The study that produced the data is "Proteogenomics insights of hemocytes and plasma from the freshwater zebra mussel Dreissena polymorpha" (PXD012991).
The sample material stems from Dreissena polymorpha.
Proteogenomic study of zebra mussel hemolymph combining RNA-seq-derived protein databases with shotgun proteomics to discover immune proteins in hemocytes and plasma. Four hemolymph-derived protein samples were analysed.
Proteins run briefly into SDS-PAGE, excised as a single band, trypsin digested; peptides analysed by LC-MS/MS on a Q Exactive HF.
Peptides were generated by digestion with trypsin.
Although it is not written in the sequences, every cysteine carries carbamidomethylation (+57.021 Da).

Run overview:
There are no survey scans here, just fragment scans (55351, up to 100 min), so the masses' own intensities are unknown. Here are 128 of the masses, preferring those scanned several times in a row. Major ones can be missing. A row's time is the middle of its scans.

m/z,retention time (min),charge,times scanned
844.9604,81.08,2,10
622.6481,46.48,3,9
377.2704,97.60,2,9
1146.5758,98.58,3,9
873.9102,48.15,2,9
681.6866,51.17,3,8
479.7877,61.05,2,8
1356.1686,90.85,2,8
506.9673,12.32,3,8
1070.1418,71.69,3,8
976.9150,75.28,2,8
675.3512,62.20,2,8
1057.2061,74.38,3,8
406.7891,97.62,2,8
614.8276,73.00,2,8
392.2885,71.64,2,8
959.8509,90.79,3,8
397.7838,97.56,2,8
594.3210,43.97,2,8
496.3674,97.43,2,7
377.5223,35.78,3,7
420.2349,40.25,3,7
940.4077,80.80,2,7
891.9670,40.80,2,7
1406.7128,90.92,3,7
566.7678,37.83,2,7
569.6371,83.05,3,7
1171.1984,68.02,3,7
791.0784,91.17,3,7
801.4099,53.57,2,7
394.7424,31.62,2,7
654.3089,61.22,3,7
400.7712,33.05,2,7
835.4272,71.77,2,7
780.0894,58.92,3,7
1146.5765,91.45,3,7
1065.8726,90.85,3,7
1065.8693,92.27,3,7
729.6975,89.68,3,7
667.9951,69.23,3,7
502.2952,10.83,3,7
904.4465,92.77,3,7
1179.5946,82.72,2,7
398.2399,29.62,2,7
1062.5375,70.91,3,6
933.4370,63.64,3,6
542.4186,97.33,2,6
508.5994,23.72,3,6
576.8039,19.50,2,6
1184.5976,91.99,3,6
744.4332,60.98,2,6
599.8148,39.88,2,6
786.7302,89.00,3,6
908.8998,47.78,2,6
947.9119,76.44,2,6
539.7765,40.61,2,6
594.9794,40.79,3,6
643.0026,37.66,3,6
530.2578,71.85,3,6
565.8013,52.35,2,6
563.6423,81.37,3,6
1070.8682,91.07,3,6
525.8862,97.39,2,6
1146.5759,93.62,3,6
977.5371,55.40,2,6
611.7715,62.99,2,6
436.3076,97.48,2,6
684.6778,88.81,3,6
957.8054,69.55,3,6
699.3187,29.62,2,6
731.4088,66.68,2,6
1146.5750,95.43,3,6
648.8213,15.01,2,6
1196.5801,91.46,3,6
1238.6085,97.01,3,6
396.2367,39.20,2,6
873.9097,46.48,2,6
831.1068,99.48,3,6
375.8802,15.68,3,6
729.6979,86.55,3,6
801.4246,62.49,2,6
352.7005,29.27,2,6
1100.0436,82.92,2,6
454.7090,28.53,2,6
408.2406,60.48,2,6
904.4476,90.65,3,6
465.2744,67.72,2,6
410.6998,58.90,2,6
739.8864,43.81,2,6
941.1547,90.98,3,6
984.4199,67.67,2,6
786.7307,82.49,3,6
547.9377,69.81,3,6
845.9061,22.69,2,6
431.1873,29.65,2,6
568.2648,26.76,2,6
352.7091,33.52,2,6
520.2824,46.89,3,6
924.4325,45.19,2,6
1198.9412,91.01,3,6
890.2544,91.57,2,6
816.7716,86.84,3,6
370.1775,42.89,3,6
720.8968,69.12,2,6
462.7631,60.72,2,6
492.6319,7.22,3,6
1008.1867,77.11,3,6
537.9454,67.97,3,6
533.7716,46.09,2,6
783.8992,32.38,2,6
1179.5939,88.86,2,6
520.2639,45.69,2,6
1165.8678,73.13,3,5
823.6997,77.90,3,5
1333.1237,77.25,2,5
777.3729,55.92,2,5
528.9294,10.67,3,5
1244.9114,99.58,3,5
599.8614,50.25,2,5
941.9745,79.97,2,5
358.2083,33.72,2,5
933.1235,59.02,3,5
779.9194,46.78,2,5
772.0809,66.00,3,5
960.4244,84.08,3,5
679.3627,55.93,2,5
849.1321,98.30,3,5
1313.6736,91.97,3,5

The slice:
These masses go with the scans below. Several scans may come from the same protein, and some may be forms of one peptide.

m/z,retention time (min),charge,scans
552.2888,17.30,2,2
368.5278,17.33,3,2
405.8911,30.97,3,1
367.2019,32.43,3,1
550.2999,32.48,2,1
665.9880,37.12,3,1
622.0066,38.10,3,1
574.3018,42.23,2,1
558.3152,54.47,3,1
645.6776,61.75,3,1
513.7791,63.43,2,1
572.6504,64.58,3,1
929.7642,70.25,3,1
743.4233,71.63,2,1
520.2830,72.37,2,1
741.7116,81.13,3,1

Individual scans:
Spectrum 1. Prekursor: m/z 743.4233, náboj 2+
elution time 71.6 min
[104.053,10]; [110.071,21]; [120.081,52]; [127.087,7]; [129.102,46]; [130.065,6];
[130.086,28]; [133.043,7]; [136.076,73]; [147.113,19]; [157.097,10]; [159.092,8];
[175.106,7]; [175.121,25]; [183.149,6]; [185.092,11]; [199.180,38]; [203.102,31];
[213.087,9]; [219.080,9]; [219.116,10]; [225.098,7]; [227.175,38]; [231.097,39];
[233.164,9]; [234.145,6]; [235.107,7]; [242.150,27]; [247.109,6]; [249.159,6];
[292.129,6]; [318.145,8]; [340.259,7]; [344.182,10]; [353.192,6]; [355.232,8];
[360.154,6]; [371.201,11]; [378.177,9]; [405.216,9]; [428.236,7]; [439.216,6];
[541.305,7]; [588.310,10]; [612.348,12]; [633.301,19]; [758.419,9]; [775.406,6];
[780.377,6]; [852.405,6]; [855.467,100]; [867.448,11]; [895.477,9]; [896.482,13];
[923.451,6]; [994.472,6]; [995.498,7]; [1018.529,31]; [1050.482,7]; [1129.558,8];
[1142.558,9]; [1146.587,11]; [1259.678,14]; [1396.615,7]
Candidates, best first:
1) IILQYPGIAINDR (0.99)
Peak assignments: immonium Y (136.076) | y1 (175.121) | a2 (199.180) | b2 (227.175) | internal GIA (242.150) | internal YPG (318.145) | b3 (340.259) | internal ILQ (355.232) | y7-17^2 (371.201) | internal LQY (405.216) | y8^2 (428.236) | y5 (588.310) | y7 (758.419) | y8 (855.467) | y9 (1018.529) | y10-17 (1129.558) | y10 (1146.587) | y11 (1259.678)
Looks chimeric with: TELFQTVDLYEK/2 at m/z 743.38, with y1 (147.113) | b2 (231.097) | b3 (344.182) | y3 (439.216) | y7 (867.448) | y8 (995.498)

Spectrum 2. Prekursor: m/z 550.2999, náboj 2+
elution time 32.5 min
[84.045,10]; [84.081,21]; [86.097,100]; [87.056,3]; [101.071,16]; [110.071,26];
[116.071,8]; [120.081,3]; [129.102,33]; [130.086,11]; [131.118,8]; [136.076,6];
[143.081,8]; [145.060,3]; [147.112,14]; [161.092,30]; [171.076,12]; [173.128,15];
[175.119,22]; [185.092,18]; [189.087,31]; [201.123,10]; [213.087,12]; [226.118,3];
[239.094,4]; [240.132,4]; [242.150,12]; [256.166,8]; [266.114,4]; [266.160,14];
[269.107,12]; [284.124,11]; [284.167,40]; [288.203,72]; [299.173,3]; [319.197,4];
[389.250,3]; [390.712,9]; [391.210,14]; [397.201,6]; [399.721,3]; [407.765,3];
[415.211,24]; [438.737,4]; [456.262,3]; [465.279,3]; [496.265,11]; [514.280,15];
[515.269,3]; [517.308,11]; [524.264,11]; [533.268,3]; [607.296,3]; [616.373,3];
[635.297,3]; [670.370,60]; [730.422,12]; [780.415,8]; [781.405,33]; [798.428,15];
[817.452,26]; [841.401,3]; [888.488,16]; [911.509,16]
Candidates, best first:
1) TSLQGVVMHK (0.99)
Peak assignments: immonium Q-17 (84.045) | immonium K-17 (84.081) | immonium L/I (86.097) | immonium Q (101.071) | immonium H (110.071) | y1-18 (129.102) | y1-17 (130.086) | y1 (147.112) | a2 (161.092) | b2-18 (171.076) | internal SL-28 (173.128) | b2 (189.087) | internal SL (201.123) | internal LQ (242.150) | internal GVV (256.166) | y2-18 (266.160) | internal MH (269.107) | y2 (284.167) | internal LQG (299.173) | y7-17^2 (391.210) | y3-18 (397.201) | y7^2 (399.721) | y3 (415.211) | y8^2 (456.262) | y4-18 (496.265) | y4 (514.280) | y6 (670.370) | y7-17 (781.405) | y7 (798.428) | y8 (911.509)

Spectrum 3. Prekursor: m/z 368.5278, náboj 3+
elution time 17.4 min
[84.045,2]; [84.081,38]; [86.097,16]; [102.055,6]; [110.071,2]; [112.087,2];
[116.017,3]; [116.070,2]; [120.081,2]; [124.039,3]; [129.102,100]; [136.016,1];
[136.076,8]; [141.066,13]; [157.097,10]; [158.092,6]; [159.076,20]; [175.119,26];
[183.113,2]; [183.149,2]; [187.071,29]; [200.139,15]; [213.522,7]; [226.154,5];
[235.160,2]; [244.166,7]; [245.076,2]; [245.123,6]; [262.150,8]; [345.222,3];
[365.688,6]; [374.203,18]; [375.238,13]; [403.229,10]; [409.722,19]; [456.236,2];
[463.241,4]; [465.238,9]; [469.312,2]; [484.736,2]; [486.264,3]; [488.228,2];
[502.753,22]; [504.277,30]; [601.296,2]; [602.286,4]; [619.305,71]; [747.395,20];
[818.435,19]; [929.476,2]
Candidates, best first:
1) VGEAKDELSR (0.99)
Peak assignments: immonium E-18 (84.045) | immonium K-17 (84.081) | immonium L/I (86.097) | immonium E (102.055) | immonium R-17 (112.087) | a2 (129.102) | b2 (157.097) | y1-17 (158.092) | internal GE-28 (159.076) | y1 (175.119) | internal GE (187.071) | internal AK (200.139) | internal DE (245.076) | y2-17 (245.123) | y2 (262.150) | y6-17^2 (365.688) | y6^2 (374.203) | y3 (375.238) | y7^2 (409.722) | b9^2 (465.238) | y4-18 (486.264) | y9^2 (502.753) | y4 (504.277) | y5-18 (601.296) | y5 (619.305) | y6 (747.395) | y7 (818.435) | y8-18 (929.476)

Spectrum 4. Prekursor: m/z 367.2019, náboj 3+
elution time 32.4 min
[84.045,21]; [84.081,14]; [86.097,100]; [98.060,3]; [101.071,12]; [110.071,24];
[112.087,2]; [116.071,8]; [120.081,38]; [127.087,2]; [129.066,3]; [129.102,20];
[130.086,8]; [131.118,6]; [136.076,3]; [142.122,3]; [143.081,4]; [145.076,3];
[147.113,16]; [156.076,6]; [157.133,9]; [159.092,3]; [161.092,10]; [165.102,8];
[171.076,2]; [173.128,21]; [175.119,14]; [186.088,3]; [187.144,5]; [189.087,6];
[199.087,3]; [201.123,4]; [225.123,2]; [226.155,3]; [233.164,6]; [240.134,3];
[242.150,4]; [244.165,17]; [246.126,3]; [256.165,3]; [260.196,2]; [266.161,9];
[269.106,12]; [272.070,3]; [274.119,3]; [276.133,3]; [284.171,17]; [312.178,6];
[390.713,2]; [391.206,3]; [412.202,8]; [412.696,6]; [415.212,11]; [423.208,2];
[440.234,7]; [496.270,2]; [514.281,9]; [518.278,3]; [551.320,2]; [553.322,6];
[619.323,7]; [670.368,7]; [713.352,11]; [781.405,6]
The same neutral mass as scan 2, at another charge and at about the same time. The peaks in common include that scan's b2, y1, y2, y3, y4 and y6.
Candidates, best first:
1) TSLQGVVMHK (0.99)
Peak assignments: immonium Q-17 (84.045) | immonium K-17 (84.081) | immonium L/I (86.097) | immonium Q (101.071) | immonium H (110.071) | y1-18 (129.102) | y1-17 (130.086) | y1 (147.113) | a2 (161.092) | b2-18 (171.076) | b2 (189.087) | internal GVV (256.165) | y2-18 (266.161) | y2 (284.171) | y7-17^2 (391.206) | y3 (415.212) | y4-18 (496.270) | y4 (514.281) | y6 (670.368) | y7-17 (781.405)

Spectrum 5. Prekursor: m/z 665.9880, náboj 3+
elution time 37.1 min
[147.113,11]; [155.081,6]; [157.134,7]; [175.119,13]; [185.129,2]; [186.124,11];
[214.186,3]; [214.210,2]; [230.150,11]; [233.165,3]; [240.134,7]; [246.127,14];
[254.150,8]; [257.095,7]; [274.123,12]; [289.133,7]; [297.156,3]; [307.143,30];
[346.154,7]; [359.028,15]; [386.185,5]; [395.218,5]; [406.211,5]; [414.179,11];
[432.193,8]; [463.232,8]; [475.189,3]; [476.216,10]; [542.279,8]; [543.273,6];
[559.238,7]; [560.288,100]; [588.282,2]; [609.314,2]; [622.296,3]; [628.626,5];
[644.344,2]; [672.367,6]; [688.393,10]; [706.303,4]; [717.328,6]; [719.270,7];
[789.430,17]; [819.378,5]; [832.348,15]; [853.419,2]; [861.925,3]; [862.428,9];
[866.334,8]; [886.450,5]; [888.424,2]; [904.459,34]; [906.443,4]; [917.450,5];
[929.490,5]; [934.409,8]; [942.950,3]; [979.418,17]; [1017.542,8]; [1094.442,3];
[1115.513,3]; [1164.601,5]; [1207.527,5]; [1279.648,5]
Candidates, best first:
1) LCGKEEDFIDTKPGVCK (0.99)
Peak assignments: y1 (147.113) | internal PG (155.081) | internal GK (186.124) | internal TK (230.150) | a2 (246.127) | internal PGV (254.150) | b2 (274.123) | y2-18 (289.133) | y2 (307.143) | internal CGK (346.154) | y7^2 (395.218) | y3 (406.211) | internal PGVC (414.179) | y4 (463.232) | y5 (560.288) | b5 (588.282) | y6 (688.393) | b6 (717.328) | y7 (789.430) | b7 (832.348) | y15-17^2 (853.419) | y15^2 (861.925) | y8-18 (886.450) | y8 (904.459) | b8 (979.418) | y9 (1017.542) | y10 (1164.601) | b10 (1207.527) | y11 (1279.648)

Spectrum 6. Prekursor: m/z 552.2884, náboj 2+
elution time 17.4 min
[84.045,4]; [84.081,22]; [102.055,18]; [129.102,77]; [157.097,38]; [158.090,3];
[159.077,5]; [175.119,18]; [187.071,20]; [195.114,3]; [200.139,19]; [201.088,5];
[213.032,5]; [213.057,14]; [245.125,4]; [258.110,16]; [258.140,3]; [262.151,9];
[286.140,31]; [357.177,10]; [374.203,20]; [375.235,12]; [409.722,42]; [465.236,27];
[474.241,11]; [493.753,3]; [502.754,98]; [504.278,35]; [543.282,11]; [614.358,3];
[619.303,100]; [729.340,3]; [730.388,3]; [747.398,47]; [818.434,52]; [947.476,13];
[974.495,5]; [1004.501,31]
Same neutral mass as scan 3, at another charge and at about the same time. Recurring here: scan 3's y3, y4, y5, y6, y6^2, y7, y7^2 and y9^2.
Candidates, best first:
1) VGEAKDELSR (0.99)
Peak assignments: immonium E-18 (84.045) | immonium K-17 (84.081) | immonium E (102.055) | a2 (129.102) | b2 (157.097) | y1-17 (158.090) | internal GE-28 (159.077) | y1 (175.119) | internal GE (187.071) | internal AK (200.139) | internal EA (201.088) | y2-17 (245.125) | internal GEA (258.110) | y2 (262.151) | b3 (286.140) | b4 (357.177) | y6^2 (374.203) | y3 (375.235) | y7^2 (409.722) | b9^2 (465.236) | y8^2 (474.241) | y9-18^2 (493.753) | y9^2 (502.754) | y4 (504.278) | parent-18^2 (543.282) | y5 (619.303) | b7 (729.340) | y6 (747.398) | y7 (818.434) | y8 (947.476) | y9 (1004.501)

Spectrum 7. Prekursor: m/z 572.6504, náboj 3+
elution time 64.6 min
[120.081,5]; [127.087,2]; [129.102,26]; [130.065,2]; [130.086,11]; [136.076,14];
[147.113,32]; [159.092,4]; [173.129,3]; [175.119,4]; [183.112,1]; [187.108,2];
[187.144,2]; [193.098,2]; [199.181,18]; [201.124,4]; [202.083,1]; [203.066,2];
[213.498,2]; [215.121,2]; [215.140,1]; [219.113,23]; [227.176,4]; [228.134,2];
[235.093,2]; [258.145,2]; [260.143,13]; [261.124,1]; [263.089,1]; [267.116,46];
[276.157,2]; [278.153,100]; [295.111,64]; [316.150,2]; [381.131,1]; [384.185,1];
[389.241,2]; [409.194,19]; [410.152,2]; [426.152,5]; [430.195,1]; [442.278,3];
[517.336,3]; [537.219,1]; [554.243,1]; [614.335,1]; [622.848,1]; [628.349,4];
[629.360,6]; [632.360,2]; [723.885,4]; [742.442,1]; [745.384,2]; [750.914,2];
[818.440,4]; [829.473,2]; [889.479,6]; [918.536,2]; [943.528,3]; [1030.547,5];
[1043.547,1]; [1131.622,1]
Candidates, best first: unknown

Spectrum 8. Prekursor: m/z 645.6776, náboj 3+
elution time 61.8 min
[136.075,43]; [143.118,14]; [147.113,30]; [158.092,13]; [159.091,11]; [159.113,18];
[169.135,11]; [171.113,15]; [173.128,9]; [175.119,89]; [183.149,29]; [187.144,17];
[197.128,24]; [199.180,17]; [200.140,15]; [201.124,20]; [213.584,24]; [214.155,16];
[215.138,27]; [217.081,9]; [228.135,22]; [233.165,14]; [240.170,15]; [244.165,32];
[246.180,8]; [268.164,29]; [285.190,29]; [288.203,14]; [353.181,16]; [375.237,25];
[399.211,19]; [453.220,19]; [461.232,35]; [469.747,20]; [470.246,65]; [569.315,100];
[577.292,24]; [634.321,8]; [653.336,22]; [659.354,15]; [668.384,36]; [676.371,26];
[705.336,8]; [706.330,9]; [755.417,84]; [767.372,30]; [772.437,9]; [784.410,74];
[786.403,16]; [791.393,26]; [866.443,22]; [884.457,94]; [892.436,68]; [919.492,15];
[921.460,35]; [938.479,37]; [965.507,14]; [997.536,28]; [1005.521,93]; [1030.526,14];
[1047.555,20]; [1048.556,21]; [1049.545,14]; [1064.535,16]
Candidates, best first:
1) TRFTFNK(+43.01)LESVVASHR (0.90)
Peak assignments: internal VA-28 (143.118) | y1-17 (158.092) | internal VA (171.113) | y1 (175.119) | internal ES (217.081) | internal K(+43.01)L (285.190) | y3 (399.211) | y4-17 (453.220) | b7-17^2 (461.232) | b7^2 (469.747) | y4 (470.246) | y5 (569.315) | b10^2 (634.321) | b5 (653.336) | y6 (668.384) | y7 (755.417) | b6 (767.372) | y8-18 (866.443) | y8 (884.457) | b7-17 (921.460) | b7 (938.479) | y9 (997.536)

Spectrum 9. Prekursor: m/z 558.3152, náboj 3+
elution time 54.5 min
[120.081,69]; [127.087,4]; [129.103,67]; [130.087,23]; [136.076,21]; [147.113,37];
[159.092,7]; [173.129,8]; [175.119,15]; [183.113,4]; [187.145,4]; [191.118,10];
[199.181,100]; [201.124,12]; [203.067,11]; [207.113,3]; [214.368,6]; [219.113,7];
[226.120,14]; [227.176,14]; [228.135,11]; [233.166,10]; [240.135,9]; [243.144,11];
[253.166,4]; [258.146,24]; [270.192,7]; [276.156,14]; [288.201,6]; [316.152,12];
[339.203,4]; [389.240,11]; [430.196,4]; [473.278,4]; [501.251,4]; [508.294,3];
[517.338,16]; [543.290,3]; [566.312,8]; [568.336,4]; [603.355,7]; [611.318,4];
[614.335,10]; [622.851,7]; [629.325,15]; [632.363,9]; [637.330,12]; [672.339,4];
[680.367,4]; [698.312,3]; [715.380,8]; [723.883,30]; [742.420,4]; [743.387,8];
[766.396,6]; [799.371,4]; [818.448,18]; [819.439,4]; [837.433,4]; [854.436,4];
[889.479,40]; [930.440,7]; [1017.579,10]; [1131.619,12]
Candidates, best first:
1) LISDINKAWDKLEK (0.99)
Peak assignments: y1-18 (129.103) | y1-17 (130.087) | y1 (147.113) | immonium W (159.092) | internal IS-28 (173.129) | internal IS-18 (183.113) | a2 (199.181) | internal IS (201.124) | internal SD (203.067) | b2 (227.176) | internal IN (228.135) | internal NK (243.144) | y2-18 (258.146) | y2 (276.156) | internal ISD (316.152) | y3 (389.240) | internal SDIN (430.196) | y4 (517.338) | internal WDKL (543.290) | y9^2 (566.312) | y10-17^2 (614.335) | y10^2 (622.851) | y5 (632.363) | y11^2 (680.367) | y12^2 (723.883) | y6 (818.448) | y7 (889.479) | y8 (1017.579) | y9 (1131.619)

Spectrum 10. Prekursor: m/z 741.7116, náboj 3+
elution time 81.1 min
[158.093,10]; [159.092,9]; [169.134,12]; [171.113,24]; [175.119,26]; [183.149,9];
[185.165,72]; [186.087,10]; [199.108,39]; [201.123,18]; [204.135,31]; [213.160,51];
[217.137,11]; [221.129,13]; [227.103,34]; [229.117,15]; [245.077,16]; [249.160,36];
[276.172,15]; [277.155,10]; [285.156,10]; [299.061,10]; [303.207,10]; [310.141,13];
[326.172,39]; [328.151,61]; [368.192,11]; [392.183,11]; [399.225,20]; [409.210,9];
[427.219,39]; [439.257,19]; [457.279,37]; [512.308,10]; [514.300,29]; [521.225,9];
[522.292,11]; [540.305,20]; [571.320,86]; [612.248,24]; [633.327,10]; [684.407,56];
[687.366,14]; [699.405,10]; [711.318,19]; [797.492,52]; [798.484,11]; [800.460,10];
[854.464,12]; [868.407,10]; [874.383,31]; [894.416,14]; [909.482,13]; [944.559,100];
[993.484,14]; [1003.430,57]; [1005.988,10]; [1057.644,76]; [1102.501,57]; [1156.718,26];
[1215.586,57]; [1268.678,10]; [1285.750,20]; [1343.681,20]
Candidates, best first:
1) VLYIDEFKLVEYVCNYR (0.99)
Peak assignments: y1-17 (158.093) | y1 (175.119) | a2 (185.165) | b2 (213.160) | internal YID (392.183) | internal YIDE (521.225) | y4 (612.248) | y5 (711.318) | y6 (874.383) | y7 (1003.430) | y15^2 (1005.988) | y8 (1102.501) | y9 (1215.586) | y10 (1343.681)

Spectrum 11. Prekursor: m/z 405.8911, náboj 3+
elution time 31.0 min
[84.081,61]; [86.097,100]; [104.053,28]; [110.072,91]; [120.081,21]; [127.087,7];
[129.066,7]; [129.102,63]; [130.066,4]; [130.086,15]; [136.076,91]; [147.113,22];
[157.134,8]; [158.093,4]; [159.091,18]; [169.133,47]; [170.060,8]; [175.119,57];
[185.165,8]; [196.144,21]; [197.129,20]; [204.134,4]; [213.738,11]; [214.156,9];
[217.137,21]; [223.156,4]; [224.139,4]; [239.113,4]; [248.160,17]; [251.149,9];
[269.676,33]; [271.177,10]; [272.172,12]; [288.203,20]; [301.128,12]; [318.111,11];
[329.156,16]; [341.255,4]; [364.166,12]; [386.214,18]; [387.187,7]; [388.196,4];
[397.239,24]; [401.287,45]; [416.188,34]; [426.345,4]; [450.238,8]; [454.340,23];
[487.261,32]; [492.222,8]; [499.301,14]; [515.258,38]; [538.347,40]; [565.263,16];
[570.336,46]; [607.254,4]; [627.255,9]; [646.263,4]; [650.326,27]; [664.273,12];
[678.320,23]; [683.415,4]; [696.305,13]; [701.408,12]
Candidates, best first:
1) RGDSVYHILR (0.99)
Peak assignments: immonium L/I (86.097) | immonium H (110.072) | immonium Y (136.076) | y1-17 (158.093) | y1 (175.119) | internal HI-28 (223.156) | internal HI (251.149) | y4^2 (269.676) | y2-17 (271.177) | y2 (288.203) | internal YH (301.128) | b3 (329.156) | a4 (388.196) | y3 (401.287) | b4 (416.188) | a5 (487.261) | b5 (515.258) | y4 (538.347) | a6 (650.326) | b6 (678.320) | y5 (701.408)

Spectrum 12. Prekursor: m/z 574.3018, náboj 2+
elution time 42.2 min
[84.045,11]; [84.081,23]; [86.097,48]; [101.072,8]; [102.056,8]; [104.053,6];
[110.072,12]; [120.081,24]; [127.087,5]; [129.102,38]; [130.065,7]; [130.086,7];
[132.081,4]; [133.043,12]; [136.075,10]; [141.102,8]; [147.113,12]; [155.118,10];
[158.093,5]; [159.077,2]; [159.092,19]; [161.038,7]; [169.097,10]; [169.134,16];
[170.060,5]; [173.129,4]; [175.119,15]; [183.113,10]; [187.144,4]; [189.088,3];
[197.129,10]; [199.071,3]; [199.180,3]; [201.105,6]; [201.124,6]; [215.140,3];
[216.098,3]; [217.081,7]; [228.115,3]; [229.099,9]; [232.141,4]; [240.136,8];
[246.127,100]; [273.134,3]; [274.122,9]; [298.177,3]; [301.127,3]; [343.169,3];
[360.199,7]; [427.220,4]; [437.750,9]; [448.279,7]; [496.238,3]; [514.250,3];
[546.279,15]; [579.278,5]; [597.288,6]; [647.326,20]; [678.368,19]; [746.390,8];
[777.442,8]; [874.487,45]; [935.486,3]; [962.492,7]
Candidates, best first:
1) CLPVTESTLK (0.90)
Peak assignments: immonium E-18 (84.045) | immonium K-17 (84.081) | immonium L/I (86.097) | immonium E (102.056) | y1-18 (129.102) | y1-17 (130.086) | a1 (133.043) | y1 (147.113) | a2 (246.127) | b2 (274.122) | internal PVT (298.177) | internal PVTE (427.220) | y8^2 (437.750) | y4 (448.279) | internal PVTES (514.250) | y6 (678.368) | y7 (777.442) | y8 (874.487)

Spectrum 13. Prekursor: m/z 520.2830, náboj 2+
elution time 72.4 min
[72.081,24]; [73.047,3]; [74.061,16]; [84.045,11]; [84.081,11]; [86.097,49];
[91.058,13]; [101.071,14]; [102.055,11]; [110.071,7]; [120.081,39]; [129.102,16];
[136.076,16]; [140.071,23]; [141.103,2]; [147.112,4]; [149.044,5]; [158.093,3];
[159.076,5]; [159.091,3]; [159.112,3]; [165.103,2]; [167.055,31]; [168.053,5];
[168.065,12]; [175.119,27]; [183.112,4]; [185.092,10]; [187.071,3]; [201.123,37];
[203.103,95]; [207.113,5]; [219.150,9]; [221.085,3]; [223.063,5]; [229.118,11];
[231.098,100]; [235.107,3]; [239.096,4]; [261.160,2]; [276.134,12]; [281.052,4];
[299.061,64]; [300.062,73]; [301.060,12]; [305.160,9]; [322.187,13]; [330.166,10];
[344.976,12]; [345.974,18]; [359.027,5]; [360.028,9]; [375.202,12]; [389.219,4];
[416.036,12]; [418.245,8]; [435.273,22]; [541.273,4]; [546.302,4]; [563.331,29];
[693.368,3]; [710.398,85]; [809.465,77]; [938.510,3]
Candidates, best first:
1) TEVFQLFR (0.99)
Peak assignments: immonium V (72.081) | a1 (74.061) | immonium E-18 (84.045) | immonium L/I (86.097) | immonium Q (101.071) | immonium E (102.055) | immonium F (120.081) | y1-17 (158.093) | y1 (175.119) | internal EV-28 (201.123) | a2 (203.103) | internal EV (229.118) | b2 (231.098) | internal LF (261.160) | internal FQ (276.134) | y2-17 (305.160) | y2 (322.187) | b3 (330.166) | internal VFQ (375.202) | internal FQL (389.219) | y3-17 (418.245) | y3 (435.273) | y4-17 (546.302) | y4 (563.331) | y5-17 (693.368) | y5 (710.398) | y6 (809.465) | y7 (938.510)

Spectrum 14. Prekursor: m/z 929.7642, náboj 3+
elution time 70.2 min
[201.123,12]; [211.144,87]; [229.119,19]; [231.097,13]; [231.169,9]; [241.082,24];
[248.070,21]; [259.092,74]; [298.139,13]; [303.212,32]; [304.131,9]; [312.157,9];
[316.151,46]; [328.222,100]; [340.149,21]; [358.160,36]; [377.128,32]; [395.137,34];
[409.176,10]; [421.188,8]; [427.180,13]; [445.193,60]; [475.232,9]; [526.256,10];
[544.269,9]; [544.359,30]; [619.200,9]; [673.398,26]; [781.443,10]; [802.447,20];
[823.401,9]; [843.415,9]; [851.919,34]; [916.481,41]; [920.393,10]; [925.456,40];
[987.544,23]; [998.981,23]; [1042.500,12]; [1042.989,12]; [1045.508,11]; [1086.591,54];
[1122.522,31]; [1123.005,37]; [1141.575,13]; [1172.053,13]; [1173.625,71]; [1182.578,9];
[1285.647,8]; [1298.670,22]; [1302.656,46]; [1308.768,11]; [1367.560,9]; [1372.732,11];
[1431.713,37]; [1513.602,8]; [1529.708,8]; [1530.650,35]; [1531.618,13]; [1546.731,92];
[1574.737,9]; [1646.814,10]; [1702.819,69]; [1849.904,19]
Candidates, best first:
1) SVEEVCSFFGVDEESGLNEEQIRK (0.99)
Peak assignments: internal VE-28 (201.123) | internal VE (229.119) | internal EE-28 (231.097) | internal EE-18 (241.082) | internal CS (248.070) | internal EE (259.092) | b3-18 (298.139) | y2 (303.212) | b3 (316.151) | internal VEE-18 (340.149) | internal VEE (358.160) | internal CSF-18 (377.128) | internal CSF (395.137) | b4-18 (427.180) | b4 (445.193) | b5-18 (526.256) | b5 (544.269) | y4 (544.359) | y5 (673.398) | y6 (802.447) | y14^2 (823.401) | y15-17^2 (843.415) | y15^2 (851.919) | y7 (916.481) | b8-18 (920.393) | y16^2 (925.456) | y17^2 (998.981) | y18^2 (1042.500) | y9 (1086.591) | y19^2 (1122.522) | y20^2 (1172.053) | y10 (1173.625) | y11-17 (1285.647) | y11 (1302.656) | y12 (1431.713) | y13-17 (1529.708) | y13 (1546.731) | y15 (1702.819) | y16 (1849.904)

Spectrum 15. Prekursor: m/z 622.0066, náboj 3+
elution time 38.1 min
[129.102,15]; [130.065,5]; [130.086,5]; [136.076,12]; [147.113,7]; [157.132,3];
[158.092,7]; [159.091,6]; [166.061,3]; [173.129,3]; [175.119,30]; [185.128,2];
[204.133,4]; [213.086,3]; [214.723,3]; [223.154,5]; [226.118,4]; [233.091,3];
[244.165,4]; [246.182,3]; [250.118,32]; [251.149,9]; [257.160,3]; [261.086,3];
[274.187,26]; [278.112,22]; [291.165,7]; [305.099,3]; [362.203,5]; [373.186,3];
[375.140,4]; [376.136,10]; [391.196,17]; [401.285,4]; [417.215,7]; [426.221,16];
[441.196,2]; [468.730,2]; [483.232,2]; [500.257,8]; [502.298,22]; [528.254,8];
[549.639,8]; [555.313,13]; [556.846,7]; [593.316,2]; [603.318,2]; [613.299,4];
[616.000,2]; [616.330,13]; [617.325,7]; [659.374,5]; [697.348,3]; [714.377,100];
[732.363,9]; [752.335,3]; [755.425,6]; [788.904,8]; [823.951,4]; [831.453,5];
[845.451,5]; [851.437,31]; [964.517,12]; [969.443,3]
Candidates, best first:
1) AEHERELALREELIR (0.90)
Peak assignments: y1-17 (158.092) | y1 (175.119) | y4-17^2 (257.160) | y3 (401.285) | b8^2 (468.730) | y13^3 (555.313) | y9^2 (556.846) | b10^2 (603.318) | parent-18^3 (616.000) | parent-17^3 (616.330) | y5 (659.374) | b12^2 (732.363) | b6 (752.335) | y12-17^2 (755.425) | b13^2 (788.904) | y13-17^2 (823.951) | b14^2 (845.451)

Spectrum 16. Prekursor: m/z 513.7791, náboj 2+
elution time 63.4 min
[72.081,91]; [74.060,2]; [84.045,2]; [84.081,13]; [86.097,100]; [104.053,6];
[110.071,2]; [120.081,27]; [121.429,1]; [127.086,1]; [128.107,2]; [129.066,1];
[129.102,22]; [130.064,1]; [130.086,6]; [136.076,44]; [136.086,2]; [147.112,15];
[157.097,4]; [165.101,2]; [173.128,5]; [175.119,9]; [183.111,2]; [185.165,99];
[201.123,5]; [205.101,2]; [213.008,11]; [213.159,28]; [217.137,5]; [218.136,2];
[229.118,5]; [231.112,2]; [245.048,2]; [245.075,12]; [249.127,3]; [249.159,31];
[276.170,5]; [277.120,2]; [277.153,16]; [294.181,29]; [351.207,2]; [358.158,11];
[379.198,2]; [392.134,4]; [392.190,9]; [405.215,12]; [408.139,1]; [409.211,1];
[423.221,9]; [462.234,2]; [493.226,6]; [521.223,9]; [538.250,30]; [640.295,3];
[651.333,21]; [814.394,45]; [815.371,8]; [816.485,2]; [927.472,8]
Candidates, best first:
1) VLYIDEFK (0.99)
Peak assignments: immonium V (72.081) | immonium E-18 (84.045) | immonium K-17 (84.081) | immonium L/I (86.097) | immonium F (120.081) | y1-18 (129.102) | y1-17 (130.086) | immonium Y (136.076) | y1 (147.112) | a2 (185.165) | internal ID-28 (201.123) | b2 (213.159) | internal ID (229.118) | internal DE (245.075) | y2-18 (276.170) | y2-17 (277.153) | y2 (294.181) | internal IDE (358.158) | y3-18 (405.215) | y3 (423.221) | y4-17 (521.223) | y4 (538.250) | y5 (651.333) | y6 (814.394) | y7 (927.472)

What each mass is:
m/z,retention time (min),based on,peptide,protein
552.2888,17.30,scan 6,VGEAKDELSR,Uncharacterized protein (A0A9D4C3D2)
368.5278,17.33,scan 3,VGEAKDELSR,Uncharacterized protein (A0A9D4C3D2)
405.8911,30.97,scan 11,RGDSVYHILR,Novel STAND NTPase 3 domain-containing protein (A0A9D4K0Y2)
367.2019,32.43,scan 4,TSLQGVVMHK,Uncharacterized protein (A0A9D4J1D9)
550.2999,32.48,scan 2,TSLQGVVMHK,Uncharacterized protein (A0A9D4J1D9)
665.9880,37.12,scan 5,LCGKEEDFIDTKPGVCK,Uncharacterized protein (A0A9D4J1D9)
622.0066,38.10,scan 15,AEHERELALREELIR,Uncharacterized protein (A0A9D4LFZ0)
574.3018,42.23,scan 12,CLPVTESTLK,Uncharacterized protein (A0A9D4J1D9)
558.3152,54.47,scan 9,LISDINKAWDKLEK,Uncharacterized protein (A0A9D4LFZ0)
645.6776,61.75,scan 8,TRFTFNK(+43.01)LESVVASHR,Uncharacterized protein (A0A9D4J1D9)
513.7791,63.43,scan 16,VLYIDEFK,Uncharacterized protein (A0A9D4J1D9)
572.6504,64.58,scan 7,unknown,-
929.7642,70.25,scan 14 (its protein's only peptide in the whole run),SVEEVCSFFGVDEESGLNEEQIRK,Cation-transporting P-type ATPase N-terminal domain-containing protein (A0A9D4S0C4) (rests on one peptide)
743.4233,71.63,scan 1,IILQYPGIAINDR,Novel STAND NTPase 3 domain-containing protein (A0A9D4K0Y2)
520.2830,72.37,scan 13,TEVFQLFR,Cytoplasmic FMR1-interacting protein (A0A9D4QTN1)
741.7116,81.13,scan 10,VLYIDEFKLVEYVCNYR,Uncharacterized protein (A0A9D4J1D9)

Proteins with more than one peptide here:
- Scans 1 and 11: 2 peptides of Novel STAND NTPase 3 domain-containing protein (DPMN_129878, A0A9D4K0Y2). These scans cover residues 539-551 and 829-838 of its 972 residues.
- Scans 2, 4, 5, 8, 10, 12 and 16: 6 peptides of Uncharacterized protein (DPMN_145644, A0A9D4J1D9). These scans cover residues 121-130, 209-225, 279-294, 477-486 and 558-574 of its 667 residues.
- Scans 9 and 15: 2 peptides of Uncharacterized protein (DPMN_099625, A0A9D4LFZ0). These scans cover residues 24-52 of its 75 residues.